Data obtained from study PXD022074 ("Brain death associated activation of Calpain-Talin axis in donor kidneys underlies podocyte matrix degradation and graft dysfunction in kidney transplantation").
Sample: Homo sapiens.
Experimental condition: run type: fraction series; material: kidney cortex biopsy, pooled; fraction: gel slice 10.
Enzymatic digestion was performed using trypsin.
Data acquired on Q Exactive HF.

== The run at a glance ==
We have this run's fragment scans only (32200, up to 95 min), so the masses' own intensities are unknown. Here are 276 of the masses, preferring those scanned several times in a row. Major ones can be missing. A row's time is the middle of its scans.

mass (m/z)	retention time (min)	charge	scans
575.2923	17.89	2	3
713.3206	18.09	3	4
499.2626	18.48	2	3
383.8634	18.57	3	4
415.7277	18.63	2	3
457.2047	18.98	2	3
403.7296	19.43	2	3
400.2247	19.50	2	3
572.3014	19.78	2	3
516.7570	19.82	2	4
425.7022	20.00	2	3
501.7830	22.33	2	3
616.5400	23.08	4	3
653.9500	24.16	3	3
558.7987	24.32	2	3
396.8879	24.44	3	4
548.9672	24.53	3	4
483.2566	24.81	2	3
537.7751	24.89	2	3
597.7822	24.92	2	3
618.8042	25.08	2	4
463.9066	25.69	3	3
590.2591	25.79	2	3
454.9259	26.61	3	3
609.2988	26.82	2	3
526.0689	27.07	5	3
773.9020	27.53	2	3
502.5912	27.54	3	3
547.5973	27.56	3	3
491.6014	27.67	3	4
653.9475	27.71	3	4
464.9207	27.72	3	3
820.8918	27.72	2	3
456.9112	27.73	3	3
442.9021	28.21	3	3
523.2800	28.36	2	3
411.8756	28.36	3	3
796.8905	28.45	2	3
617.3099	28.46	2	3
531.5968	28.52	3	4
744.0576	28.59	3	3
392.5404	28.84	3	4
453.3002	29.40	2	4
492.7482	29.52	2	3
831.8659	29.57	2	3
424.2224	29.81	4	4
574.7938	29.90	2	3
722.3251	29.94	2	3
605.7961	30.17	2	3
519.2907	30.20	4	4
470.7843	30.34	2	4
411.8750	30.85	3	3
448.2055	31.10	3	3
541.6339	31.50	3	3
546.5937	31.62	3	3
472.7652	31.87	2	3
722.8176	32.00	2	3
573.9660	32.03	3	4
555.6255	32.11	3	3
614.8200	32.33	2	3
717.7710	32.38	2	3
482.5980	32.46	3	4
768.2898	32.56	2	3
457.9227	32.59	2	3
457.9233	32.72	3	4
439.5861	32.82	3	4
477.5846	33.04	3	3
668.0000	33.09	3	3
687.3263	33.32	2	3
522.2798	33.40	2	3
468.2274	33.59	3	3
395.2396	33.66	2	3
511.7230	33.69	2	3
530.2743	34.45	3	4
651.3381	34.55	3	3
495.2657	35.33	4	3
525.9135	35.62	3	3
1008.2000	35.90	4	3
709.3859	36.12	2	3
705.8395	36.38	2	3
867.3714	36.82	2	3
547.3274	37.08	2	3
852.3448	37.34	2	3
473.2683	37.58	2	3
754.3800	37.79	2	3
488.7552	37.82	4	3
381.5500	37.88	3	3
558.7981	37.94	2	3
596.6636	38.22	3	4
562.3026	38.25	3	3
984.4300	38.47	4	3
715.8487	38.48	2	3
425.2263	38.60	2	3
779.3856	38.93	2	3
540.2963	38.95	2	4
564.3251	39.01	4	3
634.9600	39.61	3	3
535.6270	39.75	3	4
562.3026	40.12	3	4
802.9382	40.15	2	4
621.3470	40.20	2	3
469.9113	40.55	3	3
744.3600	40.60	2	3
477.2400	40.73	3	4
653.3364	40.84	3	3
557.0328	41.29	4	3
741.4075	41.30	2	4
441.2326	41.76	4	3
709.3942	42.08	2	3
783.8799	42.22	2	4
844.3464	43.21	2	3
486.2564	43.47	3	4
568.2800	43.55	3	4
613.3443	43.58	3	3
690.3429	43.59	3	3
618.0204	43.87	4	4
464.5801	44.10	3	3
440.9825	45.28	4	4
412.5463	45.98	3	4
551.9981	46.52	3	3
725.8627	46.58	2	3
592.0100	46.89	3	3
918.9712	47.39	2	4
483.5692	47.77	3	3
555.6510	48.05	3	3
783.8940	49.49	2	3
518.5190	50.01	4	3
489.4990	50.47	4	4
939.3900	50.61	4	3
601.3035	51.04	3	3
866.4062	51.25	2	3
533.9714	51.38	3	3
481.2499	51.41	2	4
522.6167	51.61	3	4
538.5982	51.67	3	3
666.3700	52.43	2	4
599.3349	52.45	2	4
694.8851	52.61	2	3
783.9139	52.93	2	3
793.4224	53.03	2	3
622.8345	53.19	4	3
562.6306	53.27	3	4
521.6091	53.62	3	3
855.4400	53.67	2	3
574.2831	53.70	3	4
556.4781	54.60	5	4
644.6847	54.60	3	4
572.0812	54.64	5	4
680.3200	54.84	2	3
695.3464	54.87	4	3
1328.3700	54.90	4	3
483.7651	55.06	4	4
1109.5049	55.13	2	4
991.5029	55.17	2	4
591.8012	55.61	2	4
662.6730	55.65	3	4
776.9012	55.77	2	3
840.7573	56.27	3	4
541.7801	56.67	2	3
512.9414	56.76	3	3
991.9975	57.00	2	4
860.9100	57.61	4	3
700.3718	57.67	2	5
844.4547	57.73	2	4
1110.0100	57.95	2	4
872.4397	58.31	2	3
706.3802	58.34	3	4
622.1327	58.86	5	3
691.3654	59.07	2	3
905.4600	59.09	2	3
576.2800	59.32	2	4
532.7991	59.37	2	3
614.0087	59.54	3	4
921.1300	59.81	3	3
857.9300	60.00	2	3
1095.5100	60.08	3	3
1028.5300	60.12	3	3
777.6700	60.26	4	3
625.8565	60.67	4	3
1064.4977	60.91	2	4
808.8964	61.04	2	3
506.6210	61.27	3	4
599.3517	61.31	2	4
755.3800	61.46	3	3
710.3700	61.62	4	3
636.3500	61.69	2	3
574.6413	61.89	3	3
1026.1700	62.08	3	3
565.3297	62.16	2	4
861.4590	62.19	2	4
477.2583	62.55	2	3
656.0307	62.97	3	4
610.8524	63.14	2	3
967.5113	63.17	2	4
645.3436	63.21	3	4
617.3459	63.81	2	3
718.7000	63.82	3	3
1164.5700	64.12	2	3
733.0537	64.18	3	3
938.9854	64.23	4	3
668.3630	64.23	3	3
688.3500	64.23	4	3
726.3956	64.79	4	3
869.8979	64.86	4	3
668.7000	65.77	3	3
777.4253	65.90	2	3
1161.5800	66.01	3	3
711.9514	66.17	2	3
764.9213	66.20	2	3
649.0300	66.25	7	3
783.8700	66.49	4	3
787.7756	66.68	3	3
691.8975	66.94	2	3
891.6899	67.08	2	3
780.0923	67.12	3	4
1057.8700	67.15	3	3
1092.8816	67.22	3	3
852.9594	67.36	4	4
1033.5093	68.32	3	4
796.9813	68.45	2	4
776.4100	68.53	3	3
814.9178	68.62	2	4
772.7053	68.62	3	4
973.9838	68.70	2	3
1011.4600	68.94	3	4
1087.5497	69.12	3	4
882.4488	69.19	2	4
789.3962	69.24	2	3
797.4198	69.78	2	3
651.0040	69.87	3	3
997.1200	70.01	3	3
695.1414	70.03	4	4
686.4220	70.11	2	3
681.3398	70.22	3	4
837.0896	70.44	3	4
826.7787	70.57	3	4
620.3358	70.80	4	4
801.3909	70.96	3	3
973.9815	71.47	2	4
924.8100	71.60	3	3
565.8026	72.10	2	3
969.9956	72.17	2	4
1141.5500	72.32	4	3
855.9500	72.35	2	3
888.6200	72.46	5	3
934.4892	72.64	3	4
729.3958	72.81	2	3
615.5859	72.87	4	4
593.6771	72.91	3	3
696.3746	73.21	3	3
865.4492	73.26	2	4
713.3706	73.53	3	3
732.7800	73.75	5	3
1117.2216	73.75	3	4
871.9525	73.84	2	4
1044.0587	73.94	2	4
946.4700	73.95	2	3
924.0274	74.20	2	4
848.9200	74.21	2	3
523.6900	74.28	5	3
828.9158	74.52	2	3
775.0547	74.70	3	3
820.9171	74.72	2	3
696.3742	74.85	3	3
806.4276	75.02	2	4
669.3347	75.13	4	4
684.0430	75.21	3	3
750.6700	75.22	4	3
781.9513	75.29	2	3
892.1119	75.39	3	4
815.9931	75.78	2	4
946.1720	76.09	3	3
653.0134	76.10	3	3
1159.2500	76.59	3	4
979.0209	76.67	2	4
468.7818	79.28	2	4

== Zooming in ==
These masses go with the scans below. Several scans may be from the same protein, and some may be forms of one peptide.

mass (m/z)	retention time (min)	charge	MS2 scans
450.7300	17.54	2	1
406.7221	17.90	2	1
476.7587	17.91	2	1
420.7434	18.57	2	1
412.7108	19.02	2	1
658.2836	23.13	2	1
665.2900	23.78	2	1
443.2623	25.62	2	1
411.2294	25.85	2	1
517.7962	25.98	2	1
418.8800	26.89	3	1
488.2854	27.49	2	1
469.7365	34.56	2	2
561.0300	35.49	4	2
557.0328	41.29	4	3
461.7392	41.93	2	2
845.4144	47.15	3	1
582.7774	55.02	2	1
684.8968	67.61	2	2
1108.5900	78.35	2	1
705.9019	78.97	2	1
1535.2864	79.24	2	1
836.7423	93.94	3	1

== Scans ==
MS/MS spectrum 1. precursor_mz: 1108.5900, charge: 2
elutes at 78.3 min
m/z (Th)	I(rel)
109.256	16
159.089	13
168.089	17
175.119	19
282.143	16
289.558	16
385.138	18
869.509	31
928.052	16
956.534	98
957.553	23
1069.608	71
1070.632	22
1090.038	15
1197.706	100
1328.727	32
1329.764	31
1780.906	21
Best match: DGETLEELMKLSPEELLLR selected as M+1
Match probability: 0.90
Not ruled out: n/a
Annotation: 175.119 y1 | 385.138 b4-H2O | 869.509 y7 | 956.534 y8 | 957.553 y16++ | 1069.608 y9 | 1197.706 y10

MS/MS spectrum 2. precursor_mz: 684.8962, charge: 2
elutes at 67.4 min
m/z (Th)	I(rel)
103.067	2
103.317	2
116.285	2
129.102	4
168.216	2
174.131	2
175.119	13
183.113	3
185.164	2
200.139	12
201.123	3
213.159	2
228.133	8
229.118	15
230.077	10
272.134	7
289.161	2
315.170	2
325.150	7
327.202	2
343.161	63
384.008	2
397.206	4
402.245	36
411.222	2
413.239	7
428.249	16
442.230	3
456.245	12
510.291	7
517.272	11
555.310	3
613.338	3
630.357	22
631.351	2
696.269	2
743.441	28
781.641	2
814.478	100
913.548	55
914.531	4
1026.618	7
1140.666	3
Best match: LDNLVAILDINR
Match probability: 0.99
Not ruled out: n/a
Annotation: 175.119 y1 | 185.164 internal LV-CO | 200.139 internal NL-CO | 201.123 a2 | 213.159 internal LV | 228.133 internal NL | 229.118 b2 | 230.077 internal DN | 272.134 y2-NH3 | 289.161 y2 | 325.150 b3-H2O | 327.202 internal NLV | 343.161 b3 | 402.245 y3 | 413.239 internal AILD | 428.249 a4 | 442.230 internal DNLV | 456.245 b4 | 517.272 y4 | 555.310 b5 | 630.357 y5 | 743.441 y6 | 814.478 y7 | 913.548 y8 | 1026.618 y9 | 1140.666 y10

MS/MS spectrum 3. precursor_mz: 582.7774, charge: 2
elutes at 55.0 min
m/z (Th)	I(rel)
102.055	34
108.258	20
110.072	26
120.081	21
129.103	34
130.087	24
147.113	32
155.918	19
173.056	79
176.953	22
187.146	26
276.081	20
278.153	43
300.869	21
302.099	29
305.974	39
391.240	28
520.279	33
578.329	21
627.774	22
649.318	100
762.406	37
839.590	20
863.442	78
Best match: DGETLEELMK
Match probability: 0.99
Not ruled out: n/a
Annotation: 102.055 imm E | 129.103 y1-H2O | 130.087 y1-NH3 | 147.113 y1 | 173.056 b2 | 278.153 y2 | 302.099 b3 | 391.240 y3 | 520.279 y4 | 649.318 y5 | 762.406 y6 | 863.442 y7

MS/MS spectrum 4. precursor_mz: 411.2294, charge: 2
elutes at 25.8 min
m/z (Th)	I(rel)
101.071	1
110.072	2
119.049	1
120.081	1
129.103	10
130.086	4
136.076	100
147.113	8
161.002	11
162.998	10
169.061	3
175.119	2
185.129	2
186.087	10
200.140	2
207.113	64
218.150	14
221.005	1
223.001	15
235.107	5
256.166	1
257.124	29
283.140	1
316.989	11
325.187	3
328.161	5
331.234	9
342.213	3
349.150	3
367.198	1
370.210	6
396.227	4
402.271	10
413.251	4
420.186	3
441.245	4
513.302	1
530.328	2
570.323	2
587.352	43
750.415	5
Best match: AYGQALAK
Match probability: 0.99
Not ruled out: n/a
Annotation: 101.071 imm Q | 129.103 y1-H2O | 130.086 y1-NH3 | 136.076 imm Y | 147.113 y1 | 185.129 internal AL | 186.087 internal GQ | 200.140 y2-H2O | 207.113 a2 | 218.150 y2 | 235.107 b2 | 256.166 internal ALA | 257.124 internal GQA | 331.234 y3 | 349.150 internal YGQ | 367.198 y7-NH3++ | 370.210 internal GQAL | 402.271 y4 | 420.186 b4 | 513.302 y5-NH3 | 530.328 y5 | 570.323 y6-NH3 | 587.352 y6 | 750.415 y7

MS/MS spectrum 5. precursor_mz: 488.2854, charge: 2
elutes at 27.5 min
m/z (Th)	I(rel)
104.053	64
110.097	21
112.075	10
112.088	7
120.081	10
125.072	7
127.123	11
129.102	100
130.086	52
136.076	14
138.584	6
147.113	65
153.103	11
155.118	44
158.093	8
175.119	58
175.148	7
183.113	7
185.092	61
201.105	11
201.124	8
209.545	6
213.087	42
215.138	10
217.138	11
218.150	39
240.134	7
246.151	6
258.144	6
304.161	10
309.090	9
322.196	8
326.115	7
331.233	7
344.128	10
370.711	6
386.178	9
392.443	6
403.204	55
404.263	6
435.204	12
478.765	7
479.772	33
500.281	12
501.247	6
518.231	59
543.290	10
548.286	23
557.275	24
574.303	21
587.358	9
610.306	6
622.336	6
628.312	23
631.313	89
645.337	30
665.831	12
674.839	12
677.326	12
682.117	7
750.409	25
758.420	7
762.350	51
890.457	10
Compared with scan 4, the neutral mass is about 154.11 Da heavier. The peaks in common include scan 4's y1, y2, y3, y6 and y7. Shifted by that mass: scan 4's b4 to 574.303 (b5 here).
Best match: [Delta:H(2)C(2)]-KAYGQALAK
Match probability: 0.85
Not ruled out: other (confidence 0.15)
Annotation: 127.123 a1 | 129.102 y1-H2O | 130.086 y1-NH3 | 136.076 imm Y | 147.113 y1 | 155.118 b1 | 201.124 y2-NH3 | 218.150 y2 | 331.233 y3 | 370.711 b7-H2O++ | 479.772 parent-NH3++ | 557.275 b5-NH3 | 574.303 b5 | 587.358 y6 | 628.312 b6-NH3 | 645.337 b6 | 750.409 y7 | 758.420 b7

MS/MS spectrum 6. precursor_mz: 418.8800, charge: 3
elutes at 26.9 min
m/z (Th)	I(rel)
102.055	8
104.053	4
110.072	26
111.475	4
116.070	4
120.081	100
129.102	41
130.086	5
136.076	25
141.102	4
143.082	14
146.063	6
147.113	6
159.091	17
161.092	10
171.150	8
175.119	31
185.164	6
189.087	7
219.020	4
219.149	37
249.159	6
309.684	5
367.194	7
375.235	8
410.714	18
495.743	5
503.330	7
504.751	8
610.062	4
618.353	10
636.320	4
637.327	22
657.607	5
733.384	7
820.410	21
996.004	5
Best match: FVSTSDDKSLR
Match probability: 0.90
Not ruled out: n/a
Annotation: 120.081 imm F | 161.092 internal ST-CO | 175.119 y1 | 189.087 internal ST | 219.149 a2 | 309.684 y5++ | 367.194 y6++ | 375.235 y3 | 410.714 y7++ | 495.743 y9-H2O++ | 503.330 y4 | 504.751 y9++ | 618.353 y5 | 733.384 y6 | 820.410 y7

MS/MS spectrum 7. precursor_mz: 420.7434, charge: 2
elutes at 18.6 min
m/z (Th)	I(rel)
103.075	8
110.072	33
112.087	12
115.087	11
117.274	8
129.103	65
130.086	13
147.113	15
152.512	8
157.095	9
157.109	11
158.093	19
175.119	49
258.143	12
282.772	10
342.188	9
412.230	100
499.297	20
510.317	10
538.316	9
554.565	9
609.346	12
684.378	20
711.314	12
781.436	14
Best match: RGQPVAGR
Match probability: 0.99
Not ruled out: n/a
Annotation: 112.087 imm R-NH3 | 157.109 y1-H2O | 158.093 y1-NH3 | 175.119 y1 | 342.188 b3 | 412.230 parent-NH3++ | 499.297 y5 | 609.346 b6 | 684.378 y7

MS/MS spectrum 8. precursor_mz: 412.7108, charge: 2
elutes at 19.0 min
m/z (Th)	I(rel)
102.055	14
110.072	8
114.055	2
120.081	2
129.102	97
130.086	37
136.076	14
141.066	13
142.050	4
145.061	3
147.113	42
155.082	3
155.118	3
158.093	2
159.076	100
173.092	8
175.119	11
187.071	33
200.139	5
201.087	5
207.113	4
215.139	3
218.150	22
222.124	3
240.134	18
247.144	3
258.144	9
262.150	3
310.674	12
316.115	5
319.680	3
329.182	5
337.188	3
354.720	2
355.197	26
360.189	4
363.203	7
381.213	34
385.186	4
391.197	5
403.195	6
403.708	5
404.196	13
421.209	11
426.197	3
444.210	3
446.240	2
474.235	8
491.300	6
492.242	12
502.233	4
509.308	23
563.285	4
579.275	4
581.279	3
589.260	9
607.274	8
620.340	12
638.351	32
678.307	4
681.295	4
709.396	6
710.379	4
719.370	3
Best match: DAEKYAK
Match probability: 0.99
Not ruled out: n/a
Annotation: 102.055 imm E | 129.102 y1-H2O | 130.086 y1-NH3 | 136.076 imm Y | 147.113 y1 | 159.076 a2 | 173.092 internal AE-CO | 187.071 b2 | 200.139 y2-H2O | 201.087 internal AE | 218.150 y2 | 240.134 internal EK-H2O | 258.144 internal EK | 310.674 y5-H2O++ | 316.115 b3 | 319.680 y5++ | 329.182 internal AEK | 355.197 y6++ | 363.203 y3-H2O | 381.213 y3 | 403.195 internal EKY-H2O | 403.708 parent-H2O++ | 404.196 parent-NH3++ | 421.209 internal EKY | 426.197 b4-H2O | 444.210 b4 | 491.300 y4-H2O | 492.242 internal AEKY | 509.308 y4 | 579.275 a5 | 589.260 b5-H2O | 607.274 b5 | 620.340 y5-H2O | 638.351 y5 | 678.307 b6 | 709.396 y6

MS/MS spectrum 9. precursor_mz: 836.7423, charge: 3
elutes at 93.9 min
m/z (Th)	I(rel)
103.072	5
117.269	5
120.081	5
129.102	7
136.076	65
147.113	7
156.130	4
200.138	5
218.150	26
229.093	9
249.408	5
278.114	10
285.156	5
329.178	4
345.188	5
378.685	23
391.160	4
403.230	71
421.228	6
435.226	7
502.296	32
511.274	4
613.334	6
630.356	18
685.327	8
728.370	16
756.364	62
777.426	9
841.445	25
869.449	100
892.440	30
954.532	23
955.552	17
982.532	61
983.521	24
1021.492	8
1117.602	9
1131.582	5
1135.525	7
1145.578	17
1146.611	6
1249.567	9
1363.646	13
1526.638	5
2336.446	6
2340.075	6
Best match: TSRPENAIIYNNNEDFQVGQAK
Match probability: 0.99
Not ruled out: n/a
Annotation: 120.081 imm F | 129.102 y1-H2O | 136.076 imm Y | 147.113 y1 | 200.138 y2-H2O | 218.150 y2 | 229.093 internal NN | 278.114 internal YN | 285.156 internal QVG | 329.178 y3-NH3 | 345.188 b3 | 378.685 b7++ | 391.160 internal DFQ | 403.230 y4 | 435.226 b8++ | 502.296 y5 | 613.334 y6-NH3 | 630.356 y6 | 685.327 b6 | 728.370 a7 | 756.364 b7 | 777.426 y7 | 869.449 b8 | 892.440 y8 | 954.532 a9 | 982.532 b9 | 1021.492 y9 | 1135.525 y10 | 1249.567 y11

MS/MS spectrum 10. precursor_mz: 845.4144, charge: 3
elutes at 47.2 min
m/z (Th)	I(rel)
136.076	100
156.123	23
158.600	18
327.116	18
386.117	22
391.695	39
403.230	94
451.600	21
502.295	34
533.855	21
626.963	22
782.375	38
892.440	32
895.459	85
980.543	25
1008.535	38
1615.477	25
Best match: [Delta:H(2)C(2)]-TSRPENAIIYNNNEDFQVGQAK
Match probability: 0.35
Not ruled out: other (confidence 0.65)
Annotation: 136.076 imm Y | 391.695 b7++ | 403.230 y4 | 502.295 y5 | 782.375 b7 | 892.440 y8 | 895.459 b8 | 980.543 a9 | 1008.535 b9

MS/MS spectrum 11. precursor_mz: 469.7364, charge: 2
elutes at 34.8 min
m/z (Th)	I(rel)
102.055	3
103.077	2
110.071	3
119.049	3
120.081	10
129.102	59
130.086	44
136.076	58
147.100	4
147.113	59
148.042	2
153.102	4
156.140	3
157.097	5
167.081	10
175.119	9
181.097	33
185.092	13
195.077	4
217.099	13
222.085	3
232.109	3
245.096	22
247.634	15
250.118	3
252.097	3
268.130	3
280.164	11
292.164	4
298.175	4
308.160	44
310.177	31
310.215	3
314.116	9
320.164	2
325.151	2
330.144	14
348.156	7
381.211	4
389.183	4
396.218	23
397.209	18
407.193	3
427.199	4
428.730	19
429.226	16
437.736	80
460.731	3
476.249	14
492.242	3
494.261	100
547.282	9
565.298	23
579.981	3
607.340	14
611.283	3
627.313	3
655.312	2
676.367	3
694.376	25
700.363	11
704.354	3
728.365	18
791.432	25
Best match: M[Oxidation]PSLPSYK
Match probability: 0.99
Not ruled out: n/a
Annotation: 129.102 y1-H2O | 130.086 y1-NH3 | 136.076 imm Y | 147.113 y1 | 157.097 internal PS-CO | 167.081 internal PS-H2O | 181.097 b2-CH4SO | 185.092 internal PS | 217.099 a2 | 245.096 b2 | 247.634 y4++ | 268.130 b3-CH4SO | 280.164 internal PSL-H2O | 292.164 y2-H2O | 298.175 internal PSL | 310.177 y2 | 314.116 b3-H2O | 330.144 internal PSY-H2O | 348.156 internal PSY | 381.211 b4-CH4SO | 396.218 y7++ | 397.209 y3 | 427.199 b4-H2O | 437.736 parent-CH4SO++ | 460.731 parent-H2O++ | 476.249 y4-H2O | 494.261 y4 | 565.298 b6-CH4SO | 607.340 y5 | 611.283 b6-H2O | 676.367 y6-H2O | 694.376 y6 | 728.365 b7-CH4SO | 791.432 y7

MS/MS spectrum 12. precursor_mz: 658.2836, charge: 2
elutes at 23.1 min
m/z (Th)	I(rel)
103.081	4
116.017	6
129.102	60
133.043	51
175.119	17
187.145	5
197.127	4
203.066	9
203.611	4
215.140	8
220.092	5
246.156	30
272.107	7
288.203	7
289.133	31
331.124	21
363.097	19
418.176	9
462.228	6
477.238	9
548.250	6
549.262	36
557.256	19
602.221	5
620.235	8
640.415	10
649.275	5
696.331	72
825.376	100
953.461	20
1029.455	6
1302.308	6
Best match: SDC[Carbamidomethyl]KEFSSEAR
Match probability: 0.99
Not ruled out: n/a
Annotation: 133.043 imm C(cam) | 175.119 y1 | 203.066 b2 | 246.156 y2 | 289.133 internal C[Carbamidomethyl]K | 363.097 b3 | 418.176 internal C[Carbamidomethyl]KE | 462.228 y4 | 477.238 y8++ | 548.250 y9-H2O++ | 549.262 y5 | 557.256 y9++ | 602.221 b5-H2O | 620.235 b5 | 649.275 parent-H2O++ | 696.331 y6 | 825.376 y7 | 953.461 y8

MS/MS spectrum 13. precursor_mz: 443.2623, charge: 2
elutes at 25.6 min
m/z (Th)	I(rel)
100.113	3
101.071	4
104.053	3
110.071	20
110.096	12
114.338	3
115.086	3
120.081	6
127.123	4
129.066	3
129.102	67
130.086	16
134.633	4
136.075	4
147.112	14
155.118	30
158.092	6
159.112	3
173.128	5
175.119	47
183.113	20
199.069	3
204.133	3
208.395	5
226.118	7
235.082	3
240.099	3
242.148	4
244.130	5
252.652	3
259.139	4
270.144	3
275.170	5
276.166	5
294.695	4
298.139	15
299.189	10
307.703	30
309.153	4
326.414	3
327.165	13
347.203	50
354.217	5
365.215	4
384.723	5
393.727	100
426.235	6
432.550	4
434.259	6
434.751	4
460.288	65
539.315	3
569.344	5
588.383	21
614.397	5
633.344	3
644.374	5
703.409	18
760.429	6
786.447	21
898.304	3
Best match: [Delta:H(2)C(2)]-VGDKIATR
Match probability: 0.60
Not ruled out: other (confidence 0.40)
Annotation: 155.118 a2 | 158.092 y1-NH3 | 175.119 y1 | 183.113 b2 | 244.130 internal DK | 259.139 y2-NH3 | 270.144 a3 | 276.166 y2 | 294.695 y5++ | 298.139 b3 | 347.203 y3 | 426.235 b4 | 434.259 parent-H2O++ | 434.751 parent-NH3++ | 460.288 y4 | 539.315 b5 | 588.383 y5 | 703.409 y6 | 760.429 y7

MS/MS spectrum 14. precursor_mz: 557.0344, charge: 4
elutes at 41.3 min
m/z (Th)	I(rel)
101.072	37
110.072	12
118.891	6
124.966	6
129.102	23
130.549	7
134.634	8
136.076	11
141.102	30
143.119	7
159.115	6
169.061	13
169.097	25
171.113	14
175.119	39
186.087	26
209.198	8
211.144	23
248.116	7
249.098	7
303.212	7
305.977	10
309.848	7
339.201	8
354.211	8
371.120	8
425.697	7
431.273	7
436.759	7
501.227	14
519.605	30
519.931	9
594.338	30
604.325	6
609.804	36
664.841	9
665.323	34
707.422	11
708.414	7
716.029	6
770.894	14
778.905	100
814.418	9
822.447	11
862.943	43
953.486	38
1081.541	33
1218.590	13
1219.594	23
Best match: LGQSDPAPLQHQMDIYQKR
Match probability: 0.99
Not ruled out: n/a
Annotation: 101.072 imm Q | 110.072 imm H | 136.076 imm Y | 141.102 internal PA-CO | 143.119 a2 | 169.097 internal PA | 171.113 b2 | 175.119 y1 | 186.087 internal GQ | 211.144 internal PL | 303.212 y2 | 339.201 internal PLQ | 354.211 y5++ | 431.273 y3 | 501.227 b5 | 519.605 y12+++ | 594.338 y4 | 609.804 y9++ | 664.841 y10-H2O++ | 665.323 y10-NH3++ | 707.422 y5 | 778.905 y12++ | 814.418 y13++ | 822.447 y6 | 862.943 y14++ | 953.486 y7 | 1081.541 y8 | 1218.590 y9

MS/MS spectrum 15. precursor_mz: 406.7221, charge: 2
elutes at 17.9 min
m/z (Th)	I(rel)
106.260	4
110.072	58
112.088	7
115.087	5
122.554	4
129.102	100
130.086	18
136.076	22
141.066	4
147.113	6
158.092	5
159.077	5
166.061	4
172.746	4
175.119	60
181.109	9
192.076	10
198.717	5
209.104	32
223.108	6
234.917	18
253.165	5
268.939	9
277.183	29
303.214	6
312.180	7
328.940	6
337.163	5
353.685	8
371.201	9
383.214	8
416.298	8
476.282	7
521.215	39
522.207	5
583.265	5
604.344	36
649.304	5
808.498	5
Best match: AHQVTTR
Match probability: 0.65
Not ruled out: other (confidence 0.35)
Annotation: 110.072 imm H | 112.088 imm R-NH3 | 158.092 y1-NH3 | 175.119 y1 | 181.109 a2 | 209.104 b2 | 337.163 b3 | 371.201 y6++ | 476.282 y4 | 604.344 y5

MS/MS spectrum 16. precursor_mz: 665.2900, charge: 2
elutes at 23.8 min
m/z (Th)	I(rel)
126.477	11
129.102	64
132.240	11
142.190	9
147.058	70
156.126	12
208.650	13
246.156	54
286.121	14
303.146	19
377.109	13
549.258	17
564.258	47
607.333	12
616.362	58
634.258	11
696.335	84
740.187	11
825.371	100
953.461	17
Relative to scan 12, the neutral mass is about 14.01 Da heavier. Shared peaks include that scan's y2, y5, y6, y7 and y8. Shifted by that mass, divided by the ion's charge: that scan's b3 to 377.109, b5 to 634.258, y9++ to 564.258.
Best match: SDC[Propionamide]KEFSSEAR
Match probability: 0.90
Not ruled out: n/a
Annotation: 246.156 y2 | 303.146 internal C[Propionamide]K | 377.109 b3 | 549.258 y5 | 564.258 y9++ | 634.258 b5 | 696.335 y6 | 825.371 y7 | 953.461 y8

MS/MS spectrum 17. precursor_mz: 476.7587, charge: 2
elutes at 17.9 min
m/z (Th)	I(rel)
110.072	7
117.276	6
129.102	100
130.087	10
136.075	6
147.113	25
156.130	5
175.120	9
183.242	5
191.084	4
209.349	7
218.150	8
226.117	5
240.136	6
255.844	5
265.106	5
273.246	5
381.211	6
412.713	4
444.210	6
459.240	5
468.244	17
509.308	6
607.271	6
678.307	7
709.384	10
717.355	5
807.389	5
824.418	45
Against scan 8, this peptide measures about 128.10 Da heavier. Shared peaks include that scan's y1, y2, y3, y4 and y6. Moved by the same mass: scan 8's b3 to 444.210 (b4 here).
Best match: KDAEKYAK
Match probability: 0.99
Not ruled out: n/a
Annotation: 129.102 y1-H2O | 130.087 y1-NH3 | 136.075 imm Y | 147.113 y1 | 218.150 y2 | 226.117 b2-H2O | 381.211 y3 | 412.713 y7++ | 444.210 b4 | 468.244 parent-NH3++ | 509.308 y4 | 709.384 y6 | 717.355 b6-H2O | 807.389 y7-NH3 | 824.418 y7

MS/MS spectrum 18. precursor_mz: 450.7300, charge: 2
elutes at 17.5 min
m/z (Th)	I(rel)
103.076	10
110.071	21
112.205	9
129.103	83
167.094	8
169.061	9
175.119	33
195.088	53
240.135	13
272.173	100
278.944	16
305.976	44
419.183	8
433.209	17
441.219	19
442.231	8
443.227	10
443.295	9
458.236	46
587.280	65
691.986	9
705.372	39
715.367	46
Best match: GQKEGEPR
Match probability: 0.99
Not ruled out: n/a
Annotation: 169.061 b2-NH3 | 175.119 y1 | 272.173 y2 | 443.227 b4 | 458.236 y4 | 587.280 y5 | 715.367 y6

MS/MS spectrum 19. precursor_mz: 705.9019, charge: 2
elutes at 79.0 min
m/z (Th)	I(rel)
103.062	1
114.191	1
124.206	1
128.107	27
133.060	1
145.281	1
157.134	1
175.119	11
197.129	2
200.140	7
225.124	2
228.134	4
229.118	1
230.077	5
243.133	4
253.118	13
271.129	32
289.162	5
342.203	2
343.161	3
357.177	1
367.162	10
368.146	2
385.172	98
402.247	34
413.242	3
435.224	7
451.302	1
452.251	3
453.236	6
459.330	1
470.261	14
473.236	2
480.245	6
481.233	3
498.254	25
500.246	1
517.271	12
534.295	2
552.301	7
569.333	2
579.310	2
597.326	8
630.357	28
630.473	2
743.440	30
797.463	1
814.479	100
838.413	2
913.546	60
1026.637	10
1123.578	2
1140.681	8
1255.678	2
Against scan 2, this peptide measures about 42.01 Da heavier. Shared peaks include that scan's y3, y4, y5, y6, y7, y8, y9 and y10. Moved by the same mass: that scan's b2 to 271.129, b3 to 385.172, b4 to 498.254, b5 to 597.326.
Best match: [Acetyl]-LDNLVAILDINR
Match probability: 0.60
Not ruled out: other (confidence 0.40)
Annotation: 128.107 a1 | 175.119 y1 | 200.140 internal NL-CO | 228.134 internal NL | 229.118 internal LD | 230.077 internal DN | 243.133 a2 | 253.118 b2-H2O | 271.129 b2 | 289.162 y2 | 342.203 internal ILD | 343.161 internal DNL | 357.177 a3 | 367.162 b3-H2O | 368.146 b3-NH3 | 385.172 b3 | 402.247 y3 | 413.242 internal AILD | 470.261 a4 | 480.245 b4-H2O | 481.233 b4-NH3 | 498.254 b4 | 500.246 y4-NH3 | 517.271 y4 | 569.333 a5 | 579.310 b5-H2O | 597.326 b5 | 630.357 y5 | 743.440 y6 | 814.479 y7 | 913.546 y8 | 1026.637 y9 | 1140.681 y10

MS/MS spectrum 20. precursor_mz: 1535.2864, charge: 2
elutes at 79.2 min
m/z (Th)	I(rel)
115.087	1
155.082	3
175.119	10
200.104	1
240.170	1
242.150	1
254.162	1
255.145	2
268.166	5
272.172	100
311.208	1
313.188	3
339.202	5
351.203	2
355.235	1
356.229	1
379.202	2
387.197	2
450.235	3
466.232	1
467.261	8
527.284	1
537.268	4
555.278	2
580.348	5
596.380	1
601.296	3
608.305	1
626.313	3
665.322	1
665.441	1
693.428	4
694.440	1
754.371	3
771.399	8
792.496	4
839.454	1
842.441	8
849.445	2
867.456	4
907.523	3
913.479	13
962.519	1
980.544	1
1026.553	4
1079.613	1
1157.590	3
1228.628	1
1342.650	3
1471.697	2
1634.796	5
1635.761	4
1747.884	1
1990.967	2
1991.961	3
Best match: ASEPGLAQLLVDQIYENAMIAAGLVDDPR
Match probability: 0.99
Not ruled out: n/a
Annotation: 155.082 internal PG | 175.119 y1 | 200.104 internal AQ | 242.150 internal QL | 254.162 y2-H2O | 255.145 y2-NH3 | 268.166 internal PGL | 272.172 y2 | 313.188 internal LAQ | 339.202 internal PGLA | 355.235 internal QLL | 387.197 y3 | 467.261 internal PGLAQ | 527.284 a6 | 537.268 b6-H2O | 555.278 b6 | 580.348 internal PGLAQL | 601.296 y5 | 608.305 b7-H2O | 626.313 b7 | 754.371 b8 | 771.399 y7 | 842.441 y8 | 849.445 b9-H2O | 867.456 b9 | 913.479 y9 | 962.519 b10-H2O | 980.544 b10 | 1026.553 y10 | 1079.613 b11 | 1157.590 y11 | 1228.628 y12 | 1471.697 y14 | 1634.796 y15 | 1747.884 y16 | 1990.967 y18 | 1991.961 y18 isotope

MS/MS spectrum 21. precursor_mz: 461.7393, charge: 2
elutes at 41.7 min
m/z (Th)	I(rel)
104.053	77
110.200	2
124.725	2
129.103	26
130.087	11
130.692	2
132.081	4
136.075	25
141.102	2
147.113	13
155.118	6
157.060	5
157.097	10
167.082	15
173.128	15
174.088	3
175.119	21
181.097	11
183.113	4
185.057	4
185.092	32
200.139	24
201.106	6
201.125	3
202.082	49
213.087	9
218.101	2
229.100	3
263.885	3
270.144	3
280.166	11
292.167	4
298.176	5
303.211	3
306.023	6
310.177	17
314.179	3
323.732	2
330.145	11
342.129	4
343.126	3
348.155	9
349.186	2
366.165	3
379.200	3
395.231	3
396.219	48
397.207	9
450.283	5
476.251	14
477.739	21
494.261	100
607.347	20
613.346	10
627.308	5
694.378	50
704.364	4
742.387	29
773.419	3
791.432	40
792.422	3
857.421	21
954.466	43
Compared with scan 11, the neutral mass is about 15.99 Da lighter. Recurring here: scan 11's y1, y2, y3, y4, y5, y6, y7 and y7++. Shifted by that mass: that scan's b2 to 229.100.
Best match: MPSLPSYK
Match probability: 0.99
Not ruled out: n/a
Annotation: 104.053 imm M | 129.103 y1-H2O | 130.087 y1-NH3 | 136.075 imm Y | 147.113 y1 | 157.097 internal PS-CO | 167.082 internal PS-H2O | 173.128 internal SL-CO | 183.113 internal SL-H2O | 185.092 internal PS | 201.106 a2 | 201.125 internal SL | 229.100 b2 | 280.166 internal PSL-H2O | 292.167 y2-H2O | 298.176 internal PSL | 310.177 y2 | 330.145 internal PSY-H2O | 348.155 internal PSY | 379.200 y3-H2O | 395.231 internal PSLP | 396.219 y7++ | 397.207 y3 | 476.251 y4-H2O | 494.261 y4 | 607.347 y5 | 694.378 y6 | 773.419 y7-H2O | 791.432 y7

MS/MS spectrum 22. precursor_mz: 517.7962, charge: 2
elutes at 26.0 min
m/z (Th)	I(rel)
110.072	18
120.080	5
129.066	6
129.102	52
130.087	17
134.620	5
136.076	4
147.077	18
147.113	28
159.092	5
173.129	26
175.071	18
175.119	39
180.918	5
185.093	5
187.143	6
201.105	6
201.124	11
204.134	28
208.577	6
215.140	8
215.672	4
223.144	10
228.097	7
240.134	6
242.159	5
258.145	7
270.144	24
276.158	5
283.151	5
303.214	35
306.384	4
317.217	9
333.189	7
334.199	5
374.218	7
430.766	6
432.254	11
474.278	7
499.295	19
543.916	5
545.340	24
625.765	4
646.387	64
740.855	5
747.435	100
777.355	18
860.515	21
Best match: SSLTTIEKR
Match probability: 0.99
Not ruled out: n/a
Annotation: 147.077 a2 | 173.129 internal SL-CO | 175.071 b2 | 175.119 y1 | 187.143 internal LT-CO | 201.124 internal SL | 215.140 internal LT | 240.134 internal EK-H2O | 258.145 internal EK | 270.144 b3-H2O | 303.214 y2 | 374.218 y6++ | 430.766 y7++ | 432.254 y3 | 474.278 y8++ | 545.340 y4 | 646.387 y5 | 747.435 y6 | 860.515 y7

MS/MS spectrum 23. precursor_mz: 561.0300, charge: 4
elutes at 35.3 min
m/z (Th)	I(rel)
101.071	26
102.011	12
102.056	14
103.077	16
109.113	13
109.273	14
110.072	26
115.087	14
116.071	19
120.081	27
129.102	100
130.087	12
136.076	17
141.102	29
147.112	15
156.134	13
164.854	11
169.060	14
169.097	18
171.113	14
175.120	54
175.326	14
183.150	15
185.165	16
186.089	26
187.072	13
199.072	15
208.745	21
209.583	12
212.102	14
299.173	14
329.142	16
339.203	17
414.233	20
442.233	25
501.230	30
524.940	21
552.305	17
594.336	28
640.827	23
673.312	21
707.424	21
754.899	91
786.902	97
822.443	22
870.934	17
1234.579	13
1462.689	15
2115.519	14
Compared with scan 14, the neutral mass is about 15.98 Da heavier. Shared peaks include that scan's b2, b5, y1, y4, y5 and y6. Shifted by that mass, divided by the ion's charge: that scan's y9 to 1234.579, y12++ to 786.902, y12+++ to 524.940, y14++ to 870.934.
Best match: LGQSDPAPLQHQM[Oxidation]DIYQKR
Match probability: 0.90
Not ruled out: n/a
Annotation: 101.071 imm Q | 110.072 imm H | 136.076 imm Y | 171.113 b2 | 175.120 y1 | 299.173 b3 | 339.203 internal PLQ | 501.230 b5 | 524.940 y12+++ | 594.336 y4 | 673.312 y10-NH3++ | 707.424 y5 | 754.899 y12-CH4SO++ | 786.902 y12++ | 822.443 y6 | 870.934 y14++ | 1234.579 y9

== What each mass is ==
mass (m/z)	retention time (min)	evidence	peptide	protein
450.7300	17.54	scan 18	GQKEGEPR	PLS3
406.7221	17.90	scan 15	AHQVTTR (uncertain)	OPA1, if the peptide is right
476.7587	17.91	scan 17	KDAEKYAK	TRAP1
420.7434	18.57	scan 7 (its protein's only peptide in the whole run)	RGQPVAGR	RNGTT (rests on one peptide)
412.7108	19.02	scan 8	DAEKYAK	TRAP1
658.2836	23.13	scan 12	SDC[Carbamidomethyl]KEFSSEAR	TRAP1
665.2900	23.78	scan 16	SDC[Propionamide]KEFSSEAR	TRAP1
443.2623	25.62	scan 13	[Delta:H(2)C(2)]-VGDKIATR (uncertain)	TKT (or a close relative), if the peptide is right
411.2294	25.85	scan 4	AYGQALAK	TKT
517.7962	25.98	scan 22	SSLTTIEKR	SLCO2A1
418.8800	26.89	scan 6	FVSTSDDKSLR	CDC40
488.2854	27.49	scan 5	[Delta:H(2)C(2)]-KAYGQALAK	TKT
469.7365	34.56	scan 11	M[Oxidation]PSLPSYK	TKT
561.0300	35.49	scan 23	LGQSDPAPLQHQM[Oxidation]DIYQKR	TKT
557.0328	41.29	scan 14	LGQSDPAPLQHQMDIYQKR	TKT
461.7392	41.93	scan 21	MPSLPSYK	TKT
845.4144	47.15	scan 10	[Delta:H(2)C(2)]-TSRPENAIIYNNNEDFQVGQAK (only a guess)	TKT, if the peptide is right
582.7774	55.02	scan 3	DGETLEELMK	PLS3
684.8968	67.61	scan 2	LDNLVAILDINR	TKT
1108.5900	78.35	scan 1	DGETLEELMKLSPEELLLR selected as M+1	PLS3
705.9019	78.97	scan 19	[Acetyl]-LDNLVAILDINR (uncertain)	TKT, if the peptide is right
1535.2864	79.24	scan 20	ASEPGLAQLLVDQIYENAMIAAGLVDDPR	TRAP1
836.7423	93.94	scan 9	TSRPENAIIYNNNEDFQVGQAK	TKT

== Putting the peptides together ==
- Scans 1, 3 and 18: 3 peptides of Plastin-3 (PLS3, P13797). These scans cover residues 257-275 and 313-320 of its 630 residues.
- Scans 2, 4, 5, 9, 11, 14, 21 and 23: 6 peptides of Transketolase (TKT, P29401). These scans cover residues 175-205, 303-310, 319-327 and 472-493 of its 623 residues. Scans 10, 13 and 19 may belong here too.
- Scans 8, 12, 16, 17 and 20: 4 peptides of Heat shock protein 75 kDa, mitochondrial (TRAP1, Q12931). These scans cover residues 259-269, 432-439 and 659-687 of its 704 residues.